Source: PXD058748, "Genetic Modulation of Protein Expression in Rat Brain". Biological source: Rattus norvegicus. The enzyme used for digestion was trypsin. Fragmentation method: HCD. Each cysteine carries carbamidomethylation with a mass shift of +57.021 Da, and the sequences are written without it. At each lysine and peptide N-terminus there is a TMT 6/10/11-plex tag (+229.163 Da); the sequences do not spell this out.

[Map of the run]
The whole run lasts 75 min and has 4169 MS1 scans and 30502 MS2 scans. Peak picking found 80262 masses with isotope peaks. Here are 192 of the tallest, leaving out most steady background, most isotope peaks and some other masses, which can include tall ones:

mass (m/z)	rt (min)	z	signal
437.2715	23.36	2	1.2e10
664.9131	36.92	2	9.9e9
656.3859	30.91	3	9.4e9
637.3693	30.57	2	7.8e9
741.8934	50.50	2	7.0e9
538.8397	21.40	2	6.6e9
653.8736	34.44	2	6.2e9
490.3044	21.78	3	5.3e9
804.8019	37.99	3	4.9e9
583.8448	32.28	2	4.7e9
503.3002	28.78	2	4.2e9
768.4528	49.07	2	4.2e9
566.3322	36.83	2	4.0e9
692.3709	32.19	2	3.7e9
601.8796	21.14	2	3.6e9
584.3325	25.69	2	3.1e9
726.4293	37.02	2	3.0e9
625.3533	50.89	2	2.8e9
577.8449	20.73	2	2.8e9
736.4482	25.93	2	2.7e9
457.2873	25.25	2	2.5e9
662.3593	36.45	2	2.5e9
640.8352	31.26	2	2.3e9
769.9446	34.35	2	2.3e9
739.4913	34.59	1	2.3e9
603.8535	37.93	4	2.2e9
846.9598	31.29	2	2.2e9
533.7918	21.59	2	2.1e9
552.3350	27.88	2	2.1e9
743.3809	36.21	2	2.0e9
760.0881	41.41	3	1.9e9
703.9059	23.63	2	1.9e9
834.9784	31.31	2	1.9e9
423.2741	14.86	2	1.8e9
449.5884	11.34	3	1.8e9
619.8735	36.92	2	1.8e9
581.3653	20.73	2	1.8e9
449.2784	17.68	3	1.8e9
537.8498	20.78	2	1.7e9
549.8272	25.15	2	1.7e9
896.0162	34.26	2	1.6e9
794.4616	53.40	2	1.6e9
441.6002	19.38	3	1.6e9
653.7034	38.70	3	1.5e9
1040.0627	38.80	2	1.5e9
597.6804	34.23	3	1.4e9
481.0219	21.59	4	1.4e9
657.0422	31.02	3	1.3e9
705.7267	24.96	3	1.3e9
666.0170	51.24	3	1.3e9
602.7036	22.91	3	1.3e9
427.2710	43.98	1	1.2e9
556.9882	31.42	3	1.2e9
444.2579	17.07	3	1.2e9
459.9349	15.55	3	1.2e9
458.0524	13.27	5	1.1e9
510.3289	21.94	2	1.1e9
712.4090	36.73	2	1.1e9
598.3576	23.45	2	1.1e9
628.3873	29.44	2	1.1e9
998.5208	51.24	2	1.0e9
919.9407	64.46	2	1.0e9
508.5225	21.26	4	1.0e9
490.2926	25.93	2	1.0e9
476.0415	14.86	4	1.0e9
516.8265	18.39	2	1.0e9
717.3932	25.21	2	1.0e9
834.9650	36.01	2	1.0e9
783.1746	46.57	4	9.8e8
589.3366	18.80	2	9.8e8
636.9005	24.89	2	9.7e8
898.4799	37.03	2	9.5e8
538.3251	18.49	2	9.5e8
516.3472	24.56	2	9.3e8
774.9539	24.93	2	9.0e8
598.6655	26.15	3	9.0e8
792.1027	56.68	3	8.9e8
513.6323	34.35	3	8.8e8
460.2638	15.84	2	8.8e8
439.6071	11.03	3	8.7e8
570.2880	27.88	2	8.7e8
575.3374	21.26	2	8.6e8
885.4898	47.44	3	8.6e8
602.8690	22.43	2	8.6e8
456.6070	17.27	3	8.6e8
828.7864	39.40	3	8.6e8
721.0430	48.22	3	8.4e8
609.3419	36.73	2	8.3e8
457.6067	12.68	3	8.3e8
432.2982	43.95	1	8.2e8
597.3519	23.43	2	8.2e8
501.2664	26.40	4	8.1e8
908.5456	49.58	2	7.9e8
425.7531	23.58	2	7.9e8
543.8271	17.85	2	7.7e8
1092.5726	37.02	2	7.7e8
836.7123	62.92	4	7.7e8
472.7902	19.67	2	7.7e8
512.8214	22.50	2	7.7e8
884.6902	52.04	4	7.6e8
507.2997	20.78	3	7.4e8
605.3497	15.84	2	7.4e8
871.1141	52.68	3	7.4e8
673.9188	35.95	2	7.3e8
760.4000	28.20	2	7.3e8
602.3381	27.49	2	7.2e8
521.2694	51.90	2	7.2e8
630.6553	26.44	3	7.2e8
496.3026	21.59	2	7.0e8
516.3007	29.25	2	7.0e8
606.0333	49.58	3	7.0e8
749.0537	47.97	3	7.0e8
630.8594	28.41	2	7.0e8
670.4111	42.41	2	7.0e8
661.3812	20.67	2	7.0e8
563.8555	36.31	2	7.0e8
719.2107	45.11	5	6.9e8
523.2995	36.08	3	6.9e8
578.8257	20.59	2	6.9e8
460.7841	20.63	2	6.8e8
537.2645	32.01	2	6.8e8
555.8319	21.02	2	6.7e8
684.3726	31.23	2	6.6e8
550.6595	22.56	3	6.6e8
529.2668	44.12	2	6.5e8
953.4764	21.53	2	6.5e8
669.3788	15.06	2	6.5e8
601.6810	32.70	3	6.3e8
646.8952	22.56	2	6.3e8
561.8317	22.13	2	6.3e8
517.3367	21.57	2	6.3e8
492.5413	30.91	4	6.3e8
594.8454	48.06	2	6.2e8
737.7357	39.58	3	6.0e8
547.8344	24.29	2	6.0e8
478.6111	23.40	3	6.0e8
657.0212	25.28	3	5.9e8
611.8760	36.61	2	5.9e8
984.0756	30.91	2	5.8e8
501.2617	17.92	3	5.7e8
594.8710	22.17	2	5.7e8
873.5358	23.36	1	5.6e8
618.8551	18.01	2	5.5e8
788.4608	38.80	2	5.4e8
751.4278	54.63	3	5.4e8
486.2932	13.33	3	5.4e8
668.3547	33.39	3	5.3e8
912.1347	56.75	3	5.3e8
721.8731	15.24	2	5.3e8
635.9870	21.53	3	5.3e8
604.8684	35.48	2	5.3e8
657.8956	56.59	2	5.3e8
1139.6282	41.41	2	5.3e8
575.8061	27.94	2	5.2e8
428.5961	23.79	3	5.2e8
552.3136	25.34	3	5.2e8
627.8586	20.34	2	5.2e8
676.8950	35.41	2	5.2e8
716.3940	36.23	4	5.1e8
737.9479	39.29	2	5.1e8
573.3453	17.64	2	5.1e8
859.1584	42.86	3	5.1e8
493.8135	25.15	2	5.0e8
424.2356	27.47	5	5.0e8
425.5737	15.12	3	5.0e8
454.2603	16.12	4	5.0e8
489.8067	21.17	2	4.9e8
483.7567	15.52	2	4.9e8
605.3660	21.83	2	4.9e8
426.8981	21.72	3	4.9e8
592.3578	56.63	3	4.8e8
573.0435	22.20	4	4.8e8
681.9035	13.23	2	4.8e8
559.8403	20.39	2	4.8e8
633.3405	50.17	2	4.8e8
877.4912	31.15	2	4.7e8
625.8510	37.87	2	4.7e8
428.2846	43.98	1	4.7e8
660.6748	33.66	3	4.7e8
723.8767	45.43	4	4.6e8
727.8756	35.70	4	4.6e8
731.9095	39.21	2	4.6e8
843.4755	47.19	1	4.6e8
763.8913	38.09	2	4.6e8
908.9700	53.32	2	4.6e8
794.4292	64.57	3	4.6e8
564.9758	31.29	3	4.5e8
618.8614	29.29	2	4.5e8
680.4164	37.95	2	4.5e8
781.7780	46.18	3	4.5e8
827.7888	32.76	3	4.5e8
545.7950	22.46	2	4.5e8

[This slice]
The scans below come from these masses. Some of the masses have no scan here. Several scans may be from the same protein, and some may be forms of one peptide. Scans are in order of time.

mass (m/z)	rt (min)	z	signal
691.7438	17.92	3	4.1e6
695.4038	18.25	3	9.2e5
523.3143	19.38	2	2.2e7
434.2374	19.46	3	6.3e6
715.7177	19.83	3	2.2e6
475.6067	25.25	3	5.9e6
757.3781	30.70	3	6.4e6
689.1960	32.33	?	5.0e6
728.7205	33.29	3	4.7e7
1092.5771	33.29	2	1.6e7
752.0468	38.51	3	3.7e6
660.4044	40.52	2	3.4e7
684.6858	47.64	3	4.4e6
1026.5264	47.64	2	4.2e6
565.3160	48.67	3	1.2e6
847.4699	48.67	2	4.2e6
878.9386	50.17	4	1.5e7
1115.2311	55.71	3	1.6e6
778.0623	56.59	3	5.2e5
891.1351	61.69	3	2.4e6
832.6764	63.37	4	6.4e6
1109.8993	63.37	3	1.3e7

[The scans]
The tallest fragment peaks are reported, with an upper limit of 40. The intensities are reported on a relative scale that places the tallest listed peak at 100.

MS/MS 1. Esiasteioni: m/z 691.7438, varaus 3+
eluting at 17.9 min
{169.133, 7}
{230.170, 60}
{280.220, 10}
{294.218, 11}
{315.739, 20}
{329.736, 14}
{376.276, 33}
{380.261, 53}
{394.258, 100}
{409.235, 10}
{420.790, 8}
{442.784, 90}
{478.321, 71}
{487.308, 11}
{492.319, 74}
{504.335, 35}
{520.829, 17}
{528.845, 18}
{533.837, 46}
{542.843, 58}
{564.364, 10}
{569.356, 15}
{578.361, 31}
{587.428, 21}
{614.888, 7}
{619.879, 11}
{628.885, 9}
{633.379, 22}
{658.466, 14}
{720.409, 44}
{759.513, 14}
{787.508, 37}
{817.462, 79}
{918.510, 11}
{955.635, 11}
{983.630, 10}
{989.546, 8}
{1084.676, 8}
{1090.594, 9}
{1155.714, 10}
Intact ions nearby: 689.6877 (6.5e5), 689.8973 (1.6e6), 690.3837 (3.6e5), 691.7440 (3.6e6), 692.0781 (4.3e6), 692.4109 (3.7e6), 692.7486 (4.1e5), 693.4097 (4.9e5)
Matched peaks:
- cleaved tag, 230.170
- b1(2+), 294.218
- b2(2+), 329.736
- y1, 376.276
- b3(2+), 394.258
- y5(2+), 409.235
- b4(2+), 442.784
- y2-NH3, 487.308
- b5(2+), 492.319
- y2, 504.335
- b6-H2O(2+), 533.837
- b6(2+), 542.843
- b7-H2O(2+), 569.356
- b7(2+), 578.361
- b1, 587.428
- b8-H2O(2+), 619.879
- b8(2+), 628.885
- y3, 633.379
- b2, 658.466
- y4, 720.409
- a3, 759.513
- b3, 787.508
- y5, 817.462
- y6, 918.510
- a5, 955.635
- b5, 983.630
- y7, 989.546
- b6, 1084.676
- y8, 1090.594
- b7, 1155.714
Peptide: KAEPVTATPSEQK - almost certain, 99%
Source protein: Alpha/beta-tubulin-N-acetyltransferase 9 (Nat9, F7FH79)

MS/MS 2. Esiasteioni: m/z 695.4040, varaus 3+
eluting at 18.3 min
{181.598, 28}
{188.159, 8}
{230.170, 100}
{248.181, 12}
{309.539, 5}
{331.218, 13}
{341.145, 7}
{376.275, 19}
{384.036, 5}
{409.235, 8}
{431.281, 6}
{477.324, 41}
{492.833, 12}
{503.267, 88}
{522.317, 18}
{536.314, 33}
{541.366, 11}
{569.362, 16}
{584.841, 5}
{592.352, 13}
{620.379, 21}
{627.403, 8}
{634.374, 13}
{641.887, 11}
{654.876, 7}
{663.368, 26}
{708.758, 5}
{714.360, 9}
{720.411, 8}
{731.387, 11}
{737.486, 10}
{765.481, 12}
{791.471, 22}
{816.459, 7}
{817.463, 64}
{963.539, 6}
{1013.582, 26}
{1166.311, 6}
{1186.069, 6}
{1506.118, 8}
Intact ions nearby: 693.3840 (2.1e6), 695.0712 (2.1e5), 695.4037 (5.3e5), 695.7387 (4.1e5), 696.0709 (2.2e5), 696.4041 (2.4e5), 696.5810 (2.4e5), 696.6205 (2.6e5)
Matched peaks:
- cleaved tag, 230.170
- b1, 331.218
- internal PQD, 341.145
- y1, 376.275
- y5(2+), 409.235
- y2, 477.324
- b3, 503.267
- b6(2+), 536.314
- internal PNK, 569.362
- b7(2+), 584.841
- y3, 592.352
- b8(2+), 634.374
- b5, 714.360
- y4, 720.411
- internal PNKPV, 765.481
- y10(2+), 791.471
- y5, 817.463
- y7, 1013.582
Peptide: TGDPNKPVPQDTK - almost certain, 99%
Source protein: Neuroligin-3 (Nlgn3, Q62889)

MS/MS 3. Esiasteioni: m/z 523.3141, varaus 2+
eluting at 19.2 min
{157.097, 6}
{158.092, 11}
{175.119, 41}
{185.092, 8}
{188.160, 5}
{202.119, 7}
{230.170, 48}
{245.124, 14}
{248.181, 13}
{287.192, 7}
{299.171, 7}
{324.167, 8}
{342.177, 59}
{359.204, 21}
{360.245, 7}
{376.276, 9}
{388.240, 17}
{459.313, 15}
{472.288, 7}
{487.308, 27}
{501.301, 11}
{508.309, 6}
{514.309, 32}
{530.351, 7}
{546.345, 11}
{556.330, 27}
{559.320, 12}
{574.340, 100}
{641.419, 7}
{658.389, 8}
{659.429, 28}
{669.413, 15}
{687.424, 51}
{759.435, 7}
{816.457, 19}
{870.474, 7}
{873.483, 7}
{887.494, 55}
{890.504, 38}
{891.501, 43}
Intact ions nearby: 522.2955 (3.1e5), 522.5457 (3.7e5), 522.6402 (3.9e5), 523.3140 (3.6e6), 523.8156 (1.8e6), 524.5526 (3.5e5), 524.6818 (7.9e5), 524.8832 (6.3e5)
Matched peaks:
- internal PS-CO, 157.097
- y1-NH3, 158.092
- y1, 175.119
- internal PS, 185.092
- cleaved tag, 230.170
- y2-NH3, 245.124
- b1, 287.192
- y3-NH3, 342.177
- y3, 359.204
- a2, 360.245
- b2, 388.240
- a3, 459.313
- y4, 472.288
- b3, 487.308
- prec-H2O(2+), 514.309
- a4, 546.345
- b4-H2O, 556.330
- y5, 559.320
- b4, 574.340
- y6, 658.389
- a5, 659.429
- b5-H2O, 669.413
- b5, 687.424
- y7, 759.435
Peptide: GTVSLPSR - almost certain, 99%
Source protein: COX15 homolog, cytochrome c oxidase assembly protein (Yeast), isoform CRA_a (Cox15, A6JHD6)

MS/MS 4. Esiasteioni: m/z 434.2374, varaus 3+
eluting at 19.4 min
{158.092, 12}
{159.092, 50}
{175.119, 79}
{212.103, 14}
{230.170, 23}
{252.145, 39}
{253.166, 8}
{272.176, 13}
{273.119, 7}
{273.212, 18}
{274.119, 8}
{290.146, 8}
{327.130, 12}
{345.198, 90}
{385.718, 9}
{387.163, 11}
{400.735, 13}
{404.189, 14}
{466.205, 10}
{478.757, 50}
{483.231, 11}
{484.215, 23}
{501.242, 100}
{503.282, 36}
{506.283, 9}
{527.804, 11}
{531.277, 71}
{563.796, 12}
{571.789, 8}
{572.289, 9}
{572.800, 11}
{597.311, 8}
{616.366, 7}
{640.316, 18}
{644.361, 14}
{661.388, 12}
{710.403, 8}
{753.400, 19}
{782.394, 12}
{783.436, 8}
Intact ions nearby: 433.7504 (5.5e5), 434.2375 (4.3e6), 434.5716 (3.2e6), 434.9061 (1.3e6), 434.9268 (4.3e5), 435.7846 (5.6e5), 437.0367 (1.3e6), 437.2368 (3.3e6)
Matched peaks:
- y1-NH3, 158.092
- immonium W, 159.092
- y1, 175.119
- internal PN, 212.103
- cleaved tag, 230.170
- y2-NH3, 273.119
- y2, 290.146
- internal PND, 327.130
- b1, 345.198
- y6(2+), 385.718
- y3-NH3, 387.163
- b4(2+), 400.735
- y3, 404.189
- y7(2+), 478.757
- y4-H2O, 483.231
- y4-NH3, 484.215
- y4, 501.242
- a2, 503.282
- b6(2+), 506.283
- b2, 531.277
- b7(2+), 563.796
- a3, 616.366
- y5-NH3, 640.316
- b3, 644.361
- y6-NH3, 753.400
- b4-NH3, 783.436
Peptide: DWIRPNDR - almost certain, 99%
Source protein: Distal membrane-arm assembly complex protein 2 (Dmac2, Q5I0I4)

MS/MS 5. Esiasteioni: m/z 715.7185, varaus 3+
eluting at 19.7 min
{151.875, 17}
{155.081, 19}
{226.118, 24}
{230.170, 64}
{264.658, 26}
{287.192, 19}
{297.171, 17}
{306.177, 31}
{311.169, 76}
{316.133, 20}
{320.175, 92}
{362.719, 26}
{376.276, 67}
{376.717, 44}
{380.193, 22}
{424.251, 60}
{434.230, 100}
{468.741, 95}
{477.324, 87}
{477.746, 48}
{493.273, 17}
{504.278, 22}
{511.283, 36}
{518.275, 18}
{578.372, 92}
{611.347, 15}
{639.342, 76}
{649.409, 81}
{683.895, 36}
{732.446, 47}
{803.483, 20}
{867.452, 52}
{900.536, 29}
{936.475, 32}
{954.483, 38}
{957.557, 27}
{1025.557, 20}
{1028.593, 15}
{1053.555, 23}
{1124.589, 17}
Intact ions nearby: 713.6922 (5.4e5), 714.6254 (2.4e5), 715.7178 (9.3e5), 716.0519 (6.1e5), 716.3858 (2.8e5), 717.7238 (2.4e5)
Matched peaks:
- internal GP, 155.081
- internal AGP, 226.118
- cleaved tag, 230.170
- b1, 287.192
- b4-H2O(2+), 311.169
- internal PAM[+15.9949], 316.133
- b4(2+), 320.175
- y1, 376.276
- b5(2+), 376.717
- b2, 424.251
- b6(2+), 434.230
- b7-H2O(2+), 468.741
- y2, 477.324
- b7(2+), 477.746
- b3-H2O, 493.273
- b3, 511.283
- b8-H2O(2+), 518.275
- y3, 578.372
- a4, 611.347
- b4, 639.342
- y4, 649.409
- y5-CH4SO, 732.446
- y6-CH4SO, 803.483
- b6, 867.452
- y7-CH4SO, 900.536
- b7-H2O, 936.475
- b7, 954.483
- y8-CH4SO, 957.557
- a8, 1025.557
- y9-CH4SO, 1028.593
- b8, 1053.555
- b9, 1124.589
Peptide: GHSQIDSVAGPAM[+15.9949]ATTK - almost certain, 99%
Source protein: Diacylglycerol kinase (Dgkh, D3ZSZ6)

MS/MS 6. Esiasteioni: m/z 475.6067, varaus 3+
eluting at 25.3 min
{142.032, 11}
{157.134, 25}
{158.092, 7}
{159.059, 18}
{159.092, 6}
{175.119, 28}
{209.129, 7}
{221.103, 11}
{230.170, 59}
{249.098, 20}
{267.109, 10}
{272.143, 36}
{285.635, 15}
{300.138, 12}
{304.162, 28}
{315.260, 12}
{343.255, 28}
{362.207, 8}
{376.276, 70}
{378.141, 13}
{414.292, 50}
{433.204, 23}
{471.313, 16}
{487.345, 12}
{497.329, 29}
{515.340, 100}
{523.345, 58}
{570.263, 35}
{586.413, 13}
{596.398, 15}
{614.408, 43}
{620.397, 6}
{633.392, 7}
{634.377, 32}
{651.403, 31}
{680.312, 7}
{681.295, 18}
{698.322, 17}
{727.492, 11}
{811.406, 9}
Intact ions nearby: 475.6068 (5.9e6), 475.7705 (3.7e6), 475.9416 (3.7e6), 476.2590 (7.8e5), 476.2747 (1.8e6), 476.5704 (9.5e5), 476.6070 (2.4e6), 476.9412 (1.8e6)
Matched peaks:
- y1-NH3, 158.092
- y1, 175.119
- cleaved tag, 230.170
- internal HE-H2O, 249.098
- internal HE, 267.109
- y4(2+), 285.635
- y2, 304.162
- a1, 315.260
- b1, 343.255
- b2, 414.292
- y3, 433.204
- a3, 487.345
- b3-H2O, 497.329
- b3, 515.340
- y4, 570.263
- a4, 586.413
- b4-H2O, 596.398
- b4, 614.408
- y5-H2O, 680.312
- y5-NH3, 681.295
- y5, 698.322
- b5, 727.492
- y6, 811.406
Peptide: IATVLQHEER - almost certain, 99%
Source protein: GATOR complex protein NPRL3 (Nprl3, A0A8I6AV56)

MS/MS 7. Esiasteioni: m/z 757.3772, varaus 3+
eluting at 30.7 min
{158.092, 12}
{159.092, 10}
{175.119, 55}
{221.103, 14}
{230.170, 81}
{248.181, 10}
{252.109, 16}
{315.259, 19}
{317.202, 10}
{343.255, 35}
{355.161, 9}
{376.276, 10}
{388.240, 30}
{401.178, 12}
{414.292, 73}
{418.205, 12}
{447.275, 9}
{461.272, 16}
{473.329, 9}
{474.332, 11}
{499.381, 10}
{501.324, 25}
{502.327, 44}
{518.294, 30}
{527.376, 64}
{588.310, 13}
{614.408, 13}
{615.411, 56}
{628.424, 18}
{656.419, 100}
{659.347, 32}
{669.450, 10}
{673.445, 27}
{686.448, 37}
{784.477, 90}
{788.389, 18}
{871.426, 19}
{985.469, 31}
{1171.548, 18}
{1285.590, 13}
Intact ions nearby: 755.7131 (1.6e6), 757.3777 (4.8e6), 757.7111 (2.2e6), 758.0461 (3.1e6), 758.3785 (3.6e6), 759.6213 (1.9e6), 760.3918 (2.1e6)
Matched peaks:
- y1-NH3, 158.092
- immonium W, 159.092
- y1, 175.119
- cleaved tag, 230.170
- internal HN, 252.109
- a1, 315.259
- b1, 343.255
- y3-NH3, 401.178
- b2, 414.292
- y3, 418.205
- b6(2+), 461.272
- a3, 499.381
- b7(2+), 518.294
- b3, 527.376
- y5, 588.310
- a4, 628.424
- b4, 656.419
- y6, 659.347
- b5, 784.477
- y7, 788.389
- y8-CH4SO, 871.426
- y9-CH4SO, 985.469
- y10-CH4SO, 1171.548
- y11-CH4SO, 1285.590
Peptide: LALEQHNWNM[+15.9949]EAAVQDR - almost certain, 99%
Source protein: FAS-associated factor 2 (rCG_24095, A6KAX8)

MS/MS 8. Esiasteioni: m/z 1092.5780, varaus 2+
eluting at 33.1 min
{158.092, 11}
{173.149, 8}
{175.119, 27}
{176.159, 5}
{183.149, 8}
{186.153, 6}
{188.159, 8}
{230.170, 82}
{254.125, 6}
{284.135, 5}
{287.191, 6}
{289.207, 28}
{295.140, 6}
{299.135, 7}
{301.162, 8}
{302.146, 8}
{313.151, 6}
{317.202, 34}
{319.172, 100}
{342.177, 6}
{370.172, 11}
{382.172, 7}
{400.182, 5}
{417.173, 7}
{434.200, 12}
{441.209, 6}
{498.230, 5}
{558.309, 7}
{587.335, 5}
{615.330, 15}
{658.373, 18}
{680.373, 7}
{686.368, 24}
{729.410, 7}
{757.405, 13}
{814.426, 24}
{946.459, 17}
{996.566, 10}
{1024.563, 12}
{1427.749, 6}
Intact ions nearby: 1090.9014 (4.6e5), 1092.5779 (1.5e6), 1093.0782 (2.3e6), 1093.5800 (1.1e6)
Matched peaks:
- y1-NH3, 158.092
- y1, 175.119
- cleaved tag, 230.170
- a1, 289.207
- internal PSQ-H2O, 295.140
- internal PSGG, 299.135
- y3-H2O, 301.162
- y3-NH3, 302.146
- internal PSQ, 313.151
- b1, 317.202
- y3, 319.172
- internal PSGGA, 370.172
- internal PSQS, 400.182
- y4-NH3, 417.173
- y4, 434.200
- internal PSGGAA, 441.209
- b4, 558.309
- a5, 587.335
- b5, 615.330
- a6, 658.373
- b6, 686.368
- a7, 729.410
- b7, 757.405
- b8, 814.426
- y9, 946.459
- a10, 996.566
- b10, 1024.563
- y14, 1427.749
Peptide: SPSGGAAGPLLTPSQSLDGSR - almost certain, 99%
Source protein: Potassium channel tetramerization domain containing 12 (Kctd12, A0A8I5Y7I2)

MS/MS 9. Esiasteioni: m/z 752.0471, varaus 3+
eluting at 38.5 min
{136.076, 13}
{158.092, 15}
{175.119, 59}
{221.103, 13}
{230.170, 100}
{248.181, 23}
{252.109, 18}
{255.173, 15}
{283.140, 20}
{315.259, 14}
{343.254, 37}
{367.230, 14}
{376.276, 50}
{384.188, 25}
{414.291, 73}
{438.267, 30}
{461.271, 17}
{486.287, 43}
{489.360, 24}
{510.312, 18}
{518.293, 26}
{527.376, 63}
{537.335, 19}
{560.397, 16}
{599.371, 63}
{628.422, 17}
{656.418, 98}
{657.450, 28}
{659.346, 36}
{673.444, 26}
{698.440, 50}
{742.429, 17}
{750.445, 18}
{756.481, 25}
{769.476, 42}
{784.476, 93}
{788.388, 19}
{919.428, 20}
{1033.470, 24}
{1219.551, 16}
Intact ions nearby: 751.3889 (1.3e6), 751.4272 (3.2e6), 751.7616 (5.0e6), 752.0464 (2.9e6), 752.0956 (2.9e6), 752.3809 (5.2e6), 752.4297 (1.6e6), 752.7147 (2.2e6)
Compared with scan 7, this peptide measures about 15.99 Da lighter. The peaks in common include that scan's b3, b4, b5, b6(2+), b7(2+), y1, y6 and y7.
Matched peaks:
- y1-NH3, 158.092
- y1, 175.119
- cleaved tag, 230.170
- internal HN, 252.109
- a1, 315.259
- b1, 343.254
- b2, 414.291
- b6(2+), 461.271
- b7(2+), 518.293
- b3, 527.376
- a4, 628.422
- b4, 656.418
- y6, 659.346
- a5, 756.481
- b5, 784.476
- y7, 788.388
- y8, 919.428
- y9, 1033.470
- y10, 1219.551
Peptide: LALEQHNWNMEAAVQDR - almost certain, 99%
Source protein: FAS-associated factor 2 (rCG_24095, A6KAX8)

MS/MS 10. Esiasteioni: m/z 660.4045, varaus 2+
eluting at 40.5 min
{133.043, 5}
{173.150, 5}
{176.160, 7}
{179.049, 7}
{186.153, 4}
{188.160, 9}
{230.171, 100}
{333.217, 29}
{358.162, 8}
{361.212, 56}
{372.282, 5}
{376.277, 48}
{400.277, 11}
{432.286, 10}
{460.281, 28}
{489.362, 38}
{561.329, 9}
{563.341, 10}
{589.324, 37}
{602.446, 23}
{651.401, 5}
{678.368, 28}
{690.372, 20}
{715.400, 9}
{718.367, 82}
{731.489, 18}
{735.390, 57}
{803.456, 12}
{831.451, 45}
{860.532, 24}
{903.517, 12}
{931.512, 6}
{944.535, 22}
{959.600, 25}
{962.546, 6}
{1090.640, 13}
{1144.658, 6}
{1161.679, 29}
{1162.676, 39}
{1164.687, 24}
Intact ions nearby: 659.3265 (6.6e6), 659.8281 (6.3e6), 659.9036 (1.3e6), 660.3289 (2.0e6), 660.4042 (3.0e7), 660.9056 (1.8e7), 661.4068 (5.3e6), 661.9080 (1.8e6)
Matched peaks:
- cleaved tag, 230.171
- a1, 333.217
- internal VEE, 358.162
- b1, 361.212
- y1, 376.277
- a2, 432.286
- b2, 460.281
- y2, 489.362
- a3, 561.329
- b3, 589.324
- y3, 602.446
- prec-H2O(2+), 651.401
- a4, 690.372
- b4, 718.367
- y4, 731.489
- a5, 803.456
- b5, 831.451
- y5, 860.532
- b6, 944.535
- y6, 959.600
Peptide: MVEEILK - almost certain, 99%
Source protein: Fibrinogen gamma chain (Fgg, P02680)

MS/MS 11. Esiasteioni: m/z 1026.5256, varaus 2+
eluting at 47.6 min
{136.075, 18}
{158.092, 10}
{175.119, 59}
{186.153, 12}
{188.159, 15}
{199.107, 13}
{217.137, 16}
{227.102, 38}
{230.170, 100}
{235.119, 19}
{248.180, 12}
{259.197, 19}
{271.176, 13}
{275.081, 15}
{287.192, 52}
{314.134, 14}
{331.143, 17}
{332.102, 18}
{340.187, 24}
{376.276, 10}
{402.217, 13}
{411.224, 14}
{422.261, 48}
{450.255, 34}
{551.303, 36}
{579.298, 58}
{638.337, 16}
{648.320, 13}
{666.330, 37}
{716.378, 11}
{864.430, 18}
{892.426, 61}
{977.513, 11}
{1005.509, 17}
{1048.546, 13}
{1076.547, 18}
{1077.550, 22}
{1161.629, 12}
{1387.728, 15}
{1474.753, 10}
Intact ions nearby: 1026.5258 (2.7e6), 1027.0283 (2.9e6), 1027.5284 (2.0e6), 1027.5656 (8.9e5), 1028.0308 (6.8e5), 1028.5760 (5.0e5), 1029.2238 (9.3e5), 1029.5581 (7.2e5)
Matched peaks:
- immonium Y, 136.075
- y1-NH3, 158.092
- y1, 175.119
- internal PE-CO, 199.107
- internal PE, 227.102
- cleaved tag, 230.170
- a1, 259.197
- y2-NH3, 271.176
- internal NC, 275.081
- b1, 287.192
- internal ESP, 314.134
- internal CGI, 331.143
- internal NCG, 332.102
- internal PEI, 340.187
- y3-NH3, 402.217
- internal PEIA, 411.224
- a2, 422.261
- b2, 450.255
- a3, 551.303
- b3, 579.298
- a4, 638.337
- b4-H2O, 648.320
- b4, 666.330
- a6, 864.430
- b6, 892.426
- a7, 977.513
- b7, 1005.509
- a8, 1048.546
- b8, 1076.547
- b8 13C, 1077.550
Peptide: GYESPEIALNCGIMLR - almost certain, 99%
Source protein: Calcium binding protein 39 (Cab39, A0A0G2JZH0)

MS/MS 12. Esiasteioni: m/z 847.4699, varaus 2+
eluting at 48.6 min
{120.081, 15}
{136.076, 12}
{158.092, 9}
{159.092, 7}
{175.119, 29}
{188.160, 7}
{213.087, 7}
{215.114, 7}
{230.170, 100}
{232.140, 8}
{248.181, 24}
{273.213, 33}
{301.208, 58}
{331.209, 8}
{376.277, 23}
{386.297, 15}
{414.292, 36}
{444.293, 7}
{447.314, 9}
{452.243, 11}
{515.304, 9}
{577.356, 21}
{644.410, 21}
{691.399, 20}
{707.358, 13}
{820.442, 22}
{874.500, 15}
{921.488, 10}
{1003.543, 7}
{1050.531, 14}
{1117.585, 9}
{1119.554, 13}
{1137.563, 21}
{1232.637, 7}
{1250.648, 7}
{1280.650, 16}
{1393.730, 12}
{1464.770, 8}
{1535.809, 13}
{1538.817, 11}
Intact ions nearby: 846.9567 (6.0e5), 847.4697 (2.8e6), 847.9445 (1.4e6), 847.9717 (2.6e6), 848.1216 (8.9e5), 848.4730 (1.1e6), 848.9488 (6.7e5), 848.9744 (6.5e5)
Matched peaks:
- immonium Y, 136.076
- y1-NH3, 158.092
- y1, 175.119
- y2-NH3, 215.114
- cleaved tag, 230.170
- y2, 232.140
- a1, 273.213
- b1, 301.208
- y3, 331.209
- a2, 386.297
- b2, 414.292
- y4, 444.293
- b3, 577.356
- y6, 644.410
- b4, 691.399
- b5, 820.442
- y8, 874.500
- b6, 921.488
- y9, 1003.543
- b7, 1050.531
- y10, 1117.585
- b8-H2O, 1119.554
- b8, 1137.563
- b9-H2O, 1232.637
- b9, 1250.648
- y11, 1280.650
- y12, 1393.730
Peptide: ALYNETESLLVGR - almost certain, 99%
Source protein: Diacylglycerol kinase (Dgkh, D3ZSZ6)

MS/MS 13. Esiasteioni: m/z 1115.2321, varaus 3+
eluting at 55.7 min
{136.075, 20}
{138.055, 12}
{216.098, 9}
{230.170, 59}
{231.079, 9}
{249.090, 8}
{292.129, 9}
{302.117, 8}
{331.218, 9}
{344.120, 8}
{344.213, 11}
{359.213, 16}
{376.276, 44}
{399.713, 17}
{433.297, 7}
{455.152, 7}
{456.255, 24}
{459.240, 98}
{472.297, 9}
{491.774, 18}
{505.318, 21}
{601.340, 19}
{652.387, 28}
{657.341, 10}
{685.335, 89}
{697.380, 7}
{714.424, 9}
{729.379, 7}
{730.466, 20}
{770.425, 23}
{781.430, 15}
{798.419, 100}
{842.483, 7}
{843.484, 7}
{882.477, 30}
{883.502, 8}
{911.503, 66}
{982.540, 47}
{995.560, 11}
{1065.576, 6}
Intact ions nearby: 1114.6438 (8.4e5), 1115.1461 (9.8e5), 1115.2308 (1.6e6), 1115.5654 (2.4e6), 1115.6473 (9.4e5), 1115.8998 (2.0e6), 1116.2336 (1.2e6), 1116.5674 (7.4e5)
Matched peaks:
- immonium Y, 136.075
- internal TN, 216.098
- cleaved tag, 230.170
- internal M[+15.9949]T-H2O, 231.079
- internal M[+15.9949]T, 249.090
- internal YQ, 292.129
- internal NND, 344.120
- b1, 344.213
- y1, 376.276
- b2, 459.240
- y2, 505.318
- y3, 652.387
- a4, 657.341
- b4, 685.335
- a5, 770.425
- y4, 781.430
- b5, 798.419
- y5, 882.477
- a6, 883.502
- b6, 911.503
- b7, 982.540
- y6, 995.560
- b8-CH4SO, 1065.576
Peptide: NDPEILAM[+15.9949]TNLVSAYQNNDITEFEK - almost certain, 99%
Source protein: COP9 signalosome complex subunit 2 (Cops2, P61203)

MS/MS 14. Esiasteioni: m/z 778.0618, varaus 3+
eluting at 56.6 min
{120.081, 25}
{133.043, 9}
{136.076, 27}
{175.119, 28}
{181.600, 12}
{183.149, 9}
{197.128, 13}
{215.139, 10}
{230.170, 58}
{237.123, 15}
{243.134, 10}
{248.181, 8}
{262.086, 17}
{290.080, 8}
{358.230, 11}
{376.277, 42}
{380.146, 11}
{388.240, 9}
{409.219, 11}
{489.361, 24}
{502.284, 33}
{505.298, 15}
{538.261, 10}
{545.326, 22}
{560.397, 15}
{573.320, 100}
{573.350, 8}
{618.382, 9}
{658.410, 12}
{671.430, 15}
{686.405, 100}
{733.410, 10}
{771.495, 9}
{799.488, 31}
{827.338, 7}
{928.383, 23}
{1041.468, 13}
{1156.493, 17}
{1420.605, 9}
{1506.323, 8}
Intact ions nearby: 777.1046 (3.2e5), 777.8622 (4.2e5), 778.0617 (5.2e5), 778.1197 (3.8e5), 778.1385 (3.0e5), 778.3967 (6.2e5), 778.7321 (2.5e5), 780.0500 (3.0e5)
Matched peaks:
- immonium F, 120.081
- immonium C(cam), 133.043
- immonium Y, 136.076
- y1, 175.119
- internal LT-H2O, 197.128
- internal LT, 215.139
- cleaved tag, 230.170
- internal TC, 262.086
- internal CE, 290.080
- internal TYD, 380.146
- b2, 388.240
- y3, 409.219
- b3, 502.284
- y4, 538.261
- a4, 545.326
- b4, 573.320
- a5, 658.410
- b5, 686.405
- a6, 771.495
- b6, 799.488
- y6, 827.338
- y7, 928.383
- y8, 1041.468
- y9, 1156.493
- y11, 1420.605
Peptide: SANALILTYDITCEESFR - almost certain, 99%
Source protein: Ras-related protein Rab-30 (Rab30, A6I665)

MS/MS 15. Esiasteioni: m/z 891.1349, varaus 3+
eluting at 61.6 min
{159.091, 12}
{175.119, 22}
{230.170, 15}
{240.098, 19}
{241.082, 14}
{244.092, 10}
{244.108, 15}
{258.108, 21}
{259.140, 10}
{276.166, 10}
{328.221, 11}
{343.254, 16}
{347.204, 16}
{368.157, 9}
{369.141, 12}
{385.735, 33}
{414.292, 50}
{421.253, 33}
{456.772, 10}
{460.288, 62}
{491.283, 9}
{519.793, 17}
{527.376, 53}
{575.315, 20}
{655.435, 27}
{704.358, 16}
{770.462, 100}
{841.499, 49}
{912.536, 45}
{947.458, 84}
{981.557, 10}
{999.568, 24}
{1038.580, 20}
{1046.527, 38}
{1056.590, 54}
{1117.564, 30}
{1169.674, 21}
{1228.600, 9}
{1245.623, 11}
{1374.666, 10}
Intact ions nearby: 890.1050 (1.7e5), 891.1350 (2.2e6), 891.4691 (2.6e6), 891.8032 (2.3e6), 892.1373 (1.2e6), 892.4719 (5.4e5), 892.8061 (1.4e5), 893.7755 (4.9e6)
Matched peaks:
- immonium W, 159.091
- y1, 175.119
- cleaved tag, 230.170
- internal QE-H2O, 240.098
- internal QD, 244.092
- internal GW, 244.108
- internal QE, 258.108
- y2-NH3, 259.140
- y2, 276.166
- b1, 343.254
- y3, 347.204
- b2, 414.292
- y4, 460.288
- b3, 527.376
- y5, 575.315
- b4, 655.435
- y6, 704.358
- b5, 770.462
- b6, 841.499
- b7, 912.536
- y8, 947.458
- b8-H2O, 981.557
- b8, 999.568
- b9-H2O, 1038.580
- y9, 1046.527
- b9, 1056.590
- y10, 1117.564
- b10, 1169.674
- y11-NH3, 1228.600
- y11, 1245.623
- y12, 1374.666
Peptide: LALQDAASGLQEQAVGWEDLATR - almost certain, 99%
Source protein: Multimerin 2 (Mmrn2, A0A8I6GHU7)

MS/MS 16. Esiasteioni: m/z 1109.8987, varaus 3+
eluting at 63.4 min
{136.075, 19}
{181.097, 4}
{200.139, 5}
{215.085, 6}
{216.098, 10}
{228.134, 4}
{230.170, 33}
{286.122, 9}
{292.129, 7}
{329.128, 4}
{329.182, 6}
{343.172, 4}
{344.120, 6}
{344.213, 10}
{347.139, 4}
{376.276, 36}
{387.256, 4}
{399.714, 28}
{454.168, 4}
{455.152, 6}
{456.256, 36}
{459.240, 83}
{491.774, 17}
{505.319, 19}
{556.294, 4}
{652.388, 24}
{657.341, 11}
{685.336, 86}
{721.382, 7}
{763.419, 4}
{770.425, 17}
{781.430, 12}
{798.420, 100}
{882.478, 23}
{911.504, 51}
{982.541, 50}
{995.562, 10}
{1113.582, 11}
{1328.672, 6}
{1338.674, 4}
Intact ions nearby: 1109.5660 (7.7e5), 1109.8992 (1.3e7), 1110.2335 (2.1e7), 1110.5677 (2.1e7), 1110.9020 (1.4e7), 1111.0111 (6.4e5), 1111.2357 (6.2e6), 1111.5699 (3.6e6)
Against scan 13, this peptide measures about 16.00 Da lighter. The peaks in common include that scan's b6, b7, y1, y2, y3, y4, y5 and y6.
Matched peaks:
- immonium Y, 136.075
- internal NL-CO, 200.139
- internal TN, 216.098
- internal NL, 228.134
- cleaved tag, 230.170
- internal YQ, 292.129
- internal MTN-H2O, 329.128
- internal TNL, 329.182
- internal NND, 344.120
- b1, 344.213
- internal MTN, 347.139
- y1, 376.276
- b2, 459.240
- y2, 505.319
- b3, 556.294
- y3, 652.388
- a4, 657.341
- b4, 685.336
- y4-H2O, 763.419
- a5, 770.425
- y4, 781.430
- b5, 798.420
- y5, 882.478
- b6, 911.504
- b7, 982.541
- y6, 995.562
- b8, 1113.582
- b10, 1328.672
- y9, 1338.674
Peptide: NDPEILAMTNLVSAYQNNDITEFEK - almost certain, 99%
Source protein: COP9 signalosome complex subunit 2 (Cops2, P61203)

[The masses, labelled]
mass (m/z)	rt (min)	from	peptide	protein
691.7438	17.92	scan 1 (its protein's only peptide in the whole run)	KAEPVTATPSEQK	Nat9 (rests on one peptide)
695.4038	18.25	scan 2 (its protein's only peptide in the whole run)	TGDPNKPVPQDTK	Nlgn3 (rests on one peptide)
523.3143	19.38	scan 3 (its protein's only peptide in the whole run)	GTVSLPSR	Cox15 (rests on one peptide)
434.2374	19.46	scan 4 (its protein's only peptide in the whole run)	DWIRPNDR	Dmac2 (rests on one peptide)
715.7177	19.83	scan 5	GHSQIDSVAGPAM[+15.9949]ATTK	Dgkh
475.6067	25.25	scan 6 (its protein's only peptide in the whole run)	IATVLQHEER	Nprl3 (rests on one peptide)
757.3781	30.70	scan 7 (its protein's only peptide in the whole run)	LALEQHNWNM[+15.9949]EAAVQDR	FAS-associated factor 2 (A6KAX8) (rests on one peptide)
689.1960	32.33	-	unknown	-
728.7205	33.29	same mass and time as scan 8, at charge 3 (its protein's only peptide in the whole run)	SPSGGAAGPLLTPSQSLDGSR	Kctd12 (rests on one peptide)
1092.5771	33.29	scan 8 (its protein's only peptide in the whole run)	SPSGGAAGPLLTPSQSLDGSR	Kctd12 (rests on one peptide)
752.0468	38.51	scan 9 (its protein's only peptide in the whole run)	LALEQHNWNMEAAVQDR	FAS-associated factor 2 (A6KAX8) (rests on one peptide)
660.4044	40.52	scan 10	MVEEILK	Fgg
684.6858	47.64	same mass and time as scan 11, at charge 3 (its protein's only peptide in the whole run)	GYESPEIALNCGIMLR	Cab39 (rests on one peptide)
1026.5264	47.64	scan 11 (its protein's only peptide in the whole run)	GYESPEIALNCGIMLR	Cab39 (rests on one peptide)
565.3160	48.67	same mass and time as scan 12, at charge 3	ALYNETESLLVGR	Dgkh
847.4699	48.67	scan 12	ALYNETESLLVGR	Dgkh
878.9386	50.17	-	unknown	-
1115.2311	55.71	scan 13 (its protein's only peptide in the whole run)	NDPEILAM[+15.9949]TNLVSAYQNNDITEFEK	Cops2 (rests on one peptide)
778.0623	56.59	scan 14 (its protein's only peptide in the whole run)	SANALILTYDITCEESFR	Rab30 (rests on one peptide)
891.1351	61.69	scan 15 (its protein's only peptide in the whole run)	LALQDAASGLQEQAVGWEDLATR	Mmrn2 (rests on one peptide)
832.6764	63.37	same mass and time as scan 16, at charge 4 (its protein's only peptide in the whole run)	NDPEILAMTNLVSAYQNNDITEFEK	Cops2 (rests on one peptide)
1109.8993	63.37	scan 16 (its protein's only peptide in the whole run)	NDPEILAMTNLVSAYQNNDITEFEK	Cops2 (rests on one peptide)

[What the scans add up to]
- Scans 5 and 12: 2 peptides of Diacylglycerol kinase (Dgkh, D3ZSZ6). These scans cover residues 878-894 and 1241-1253 of its 1404 residues.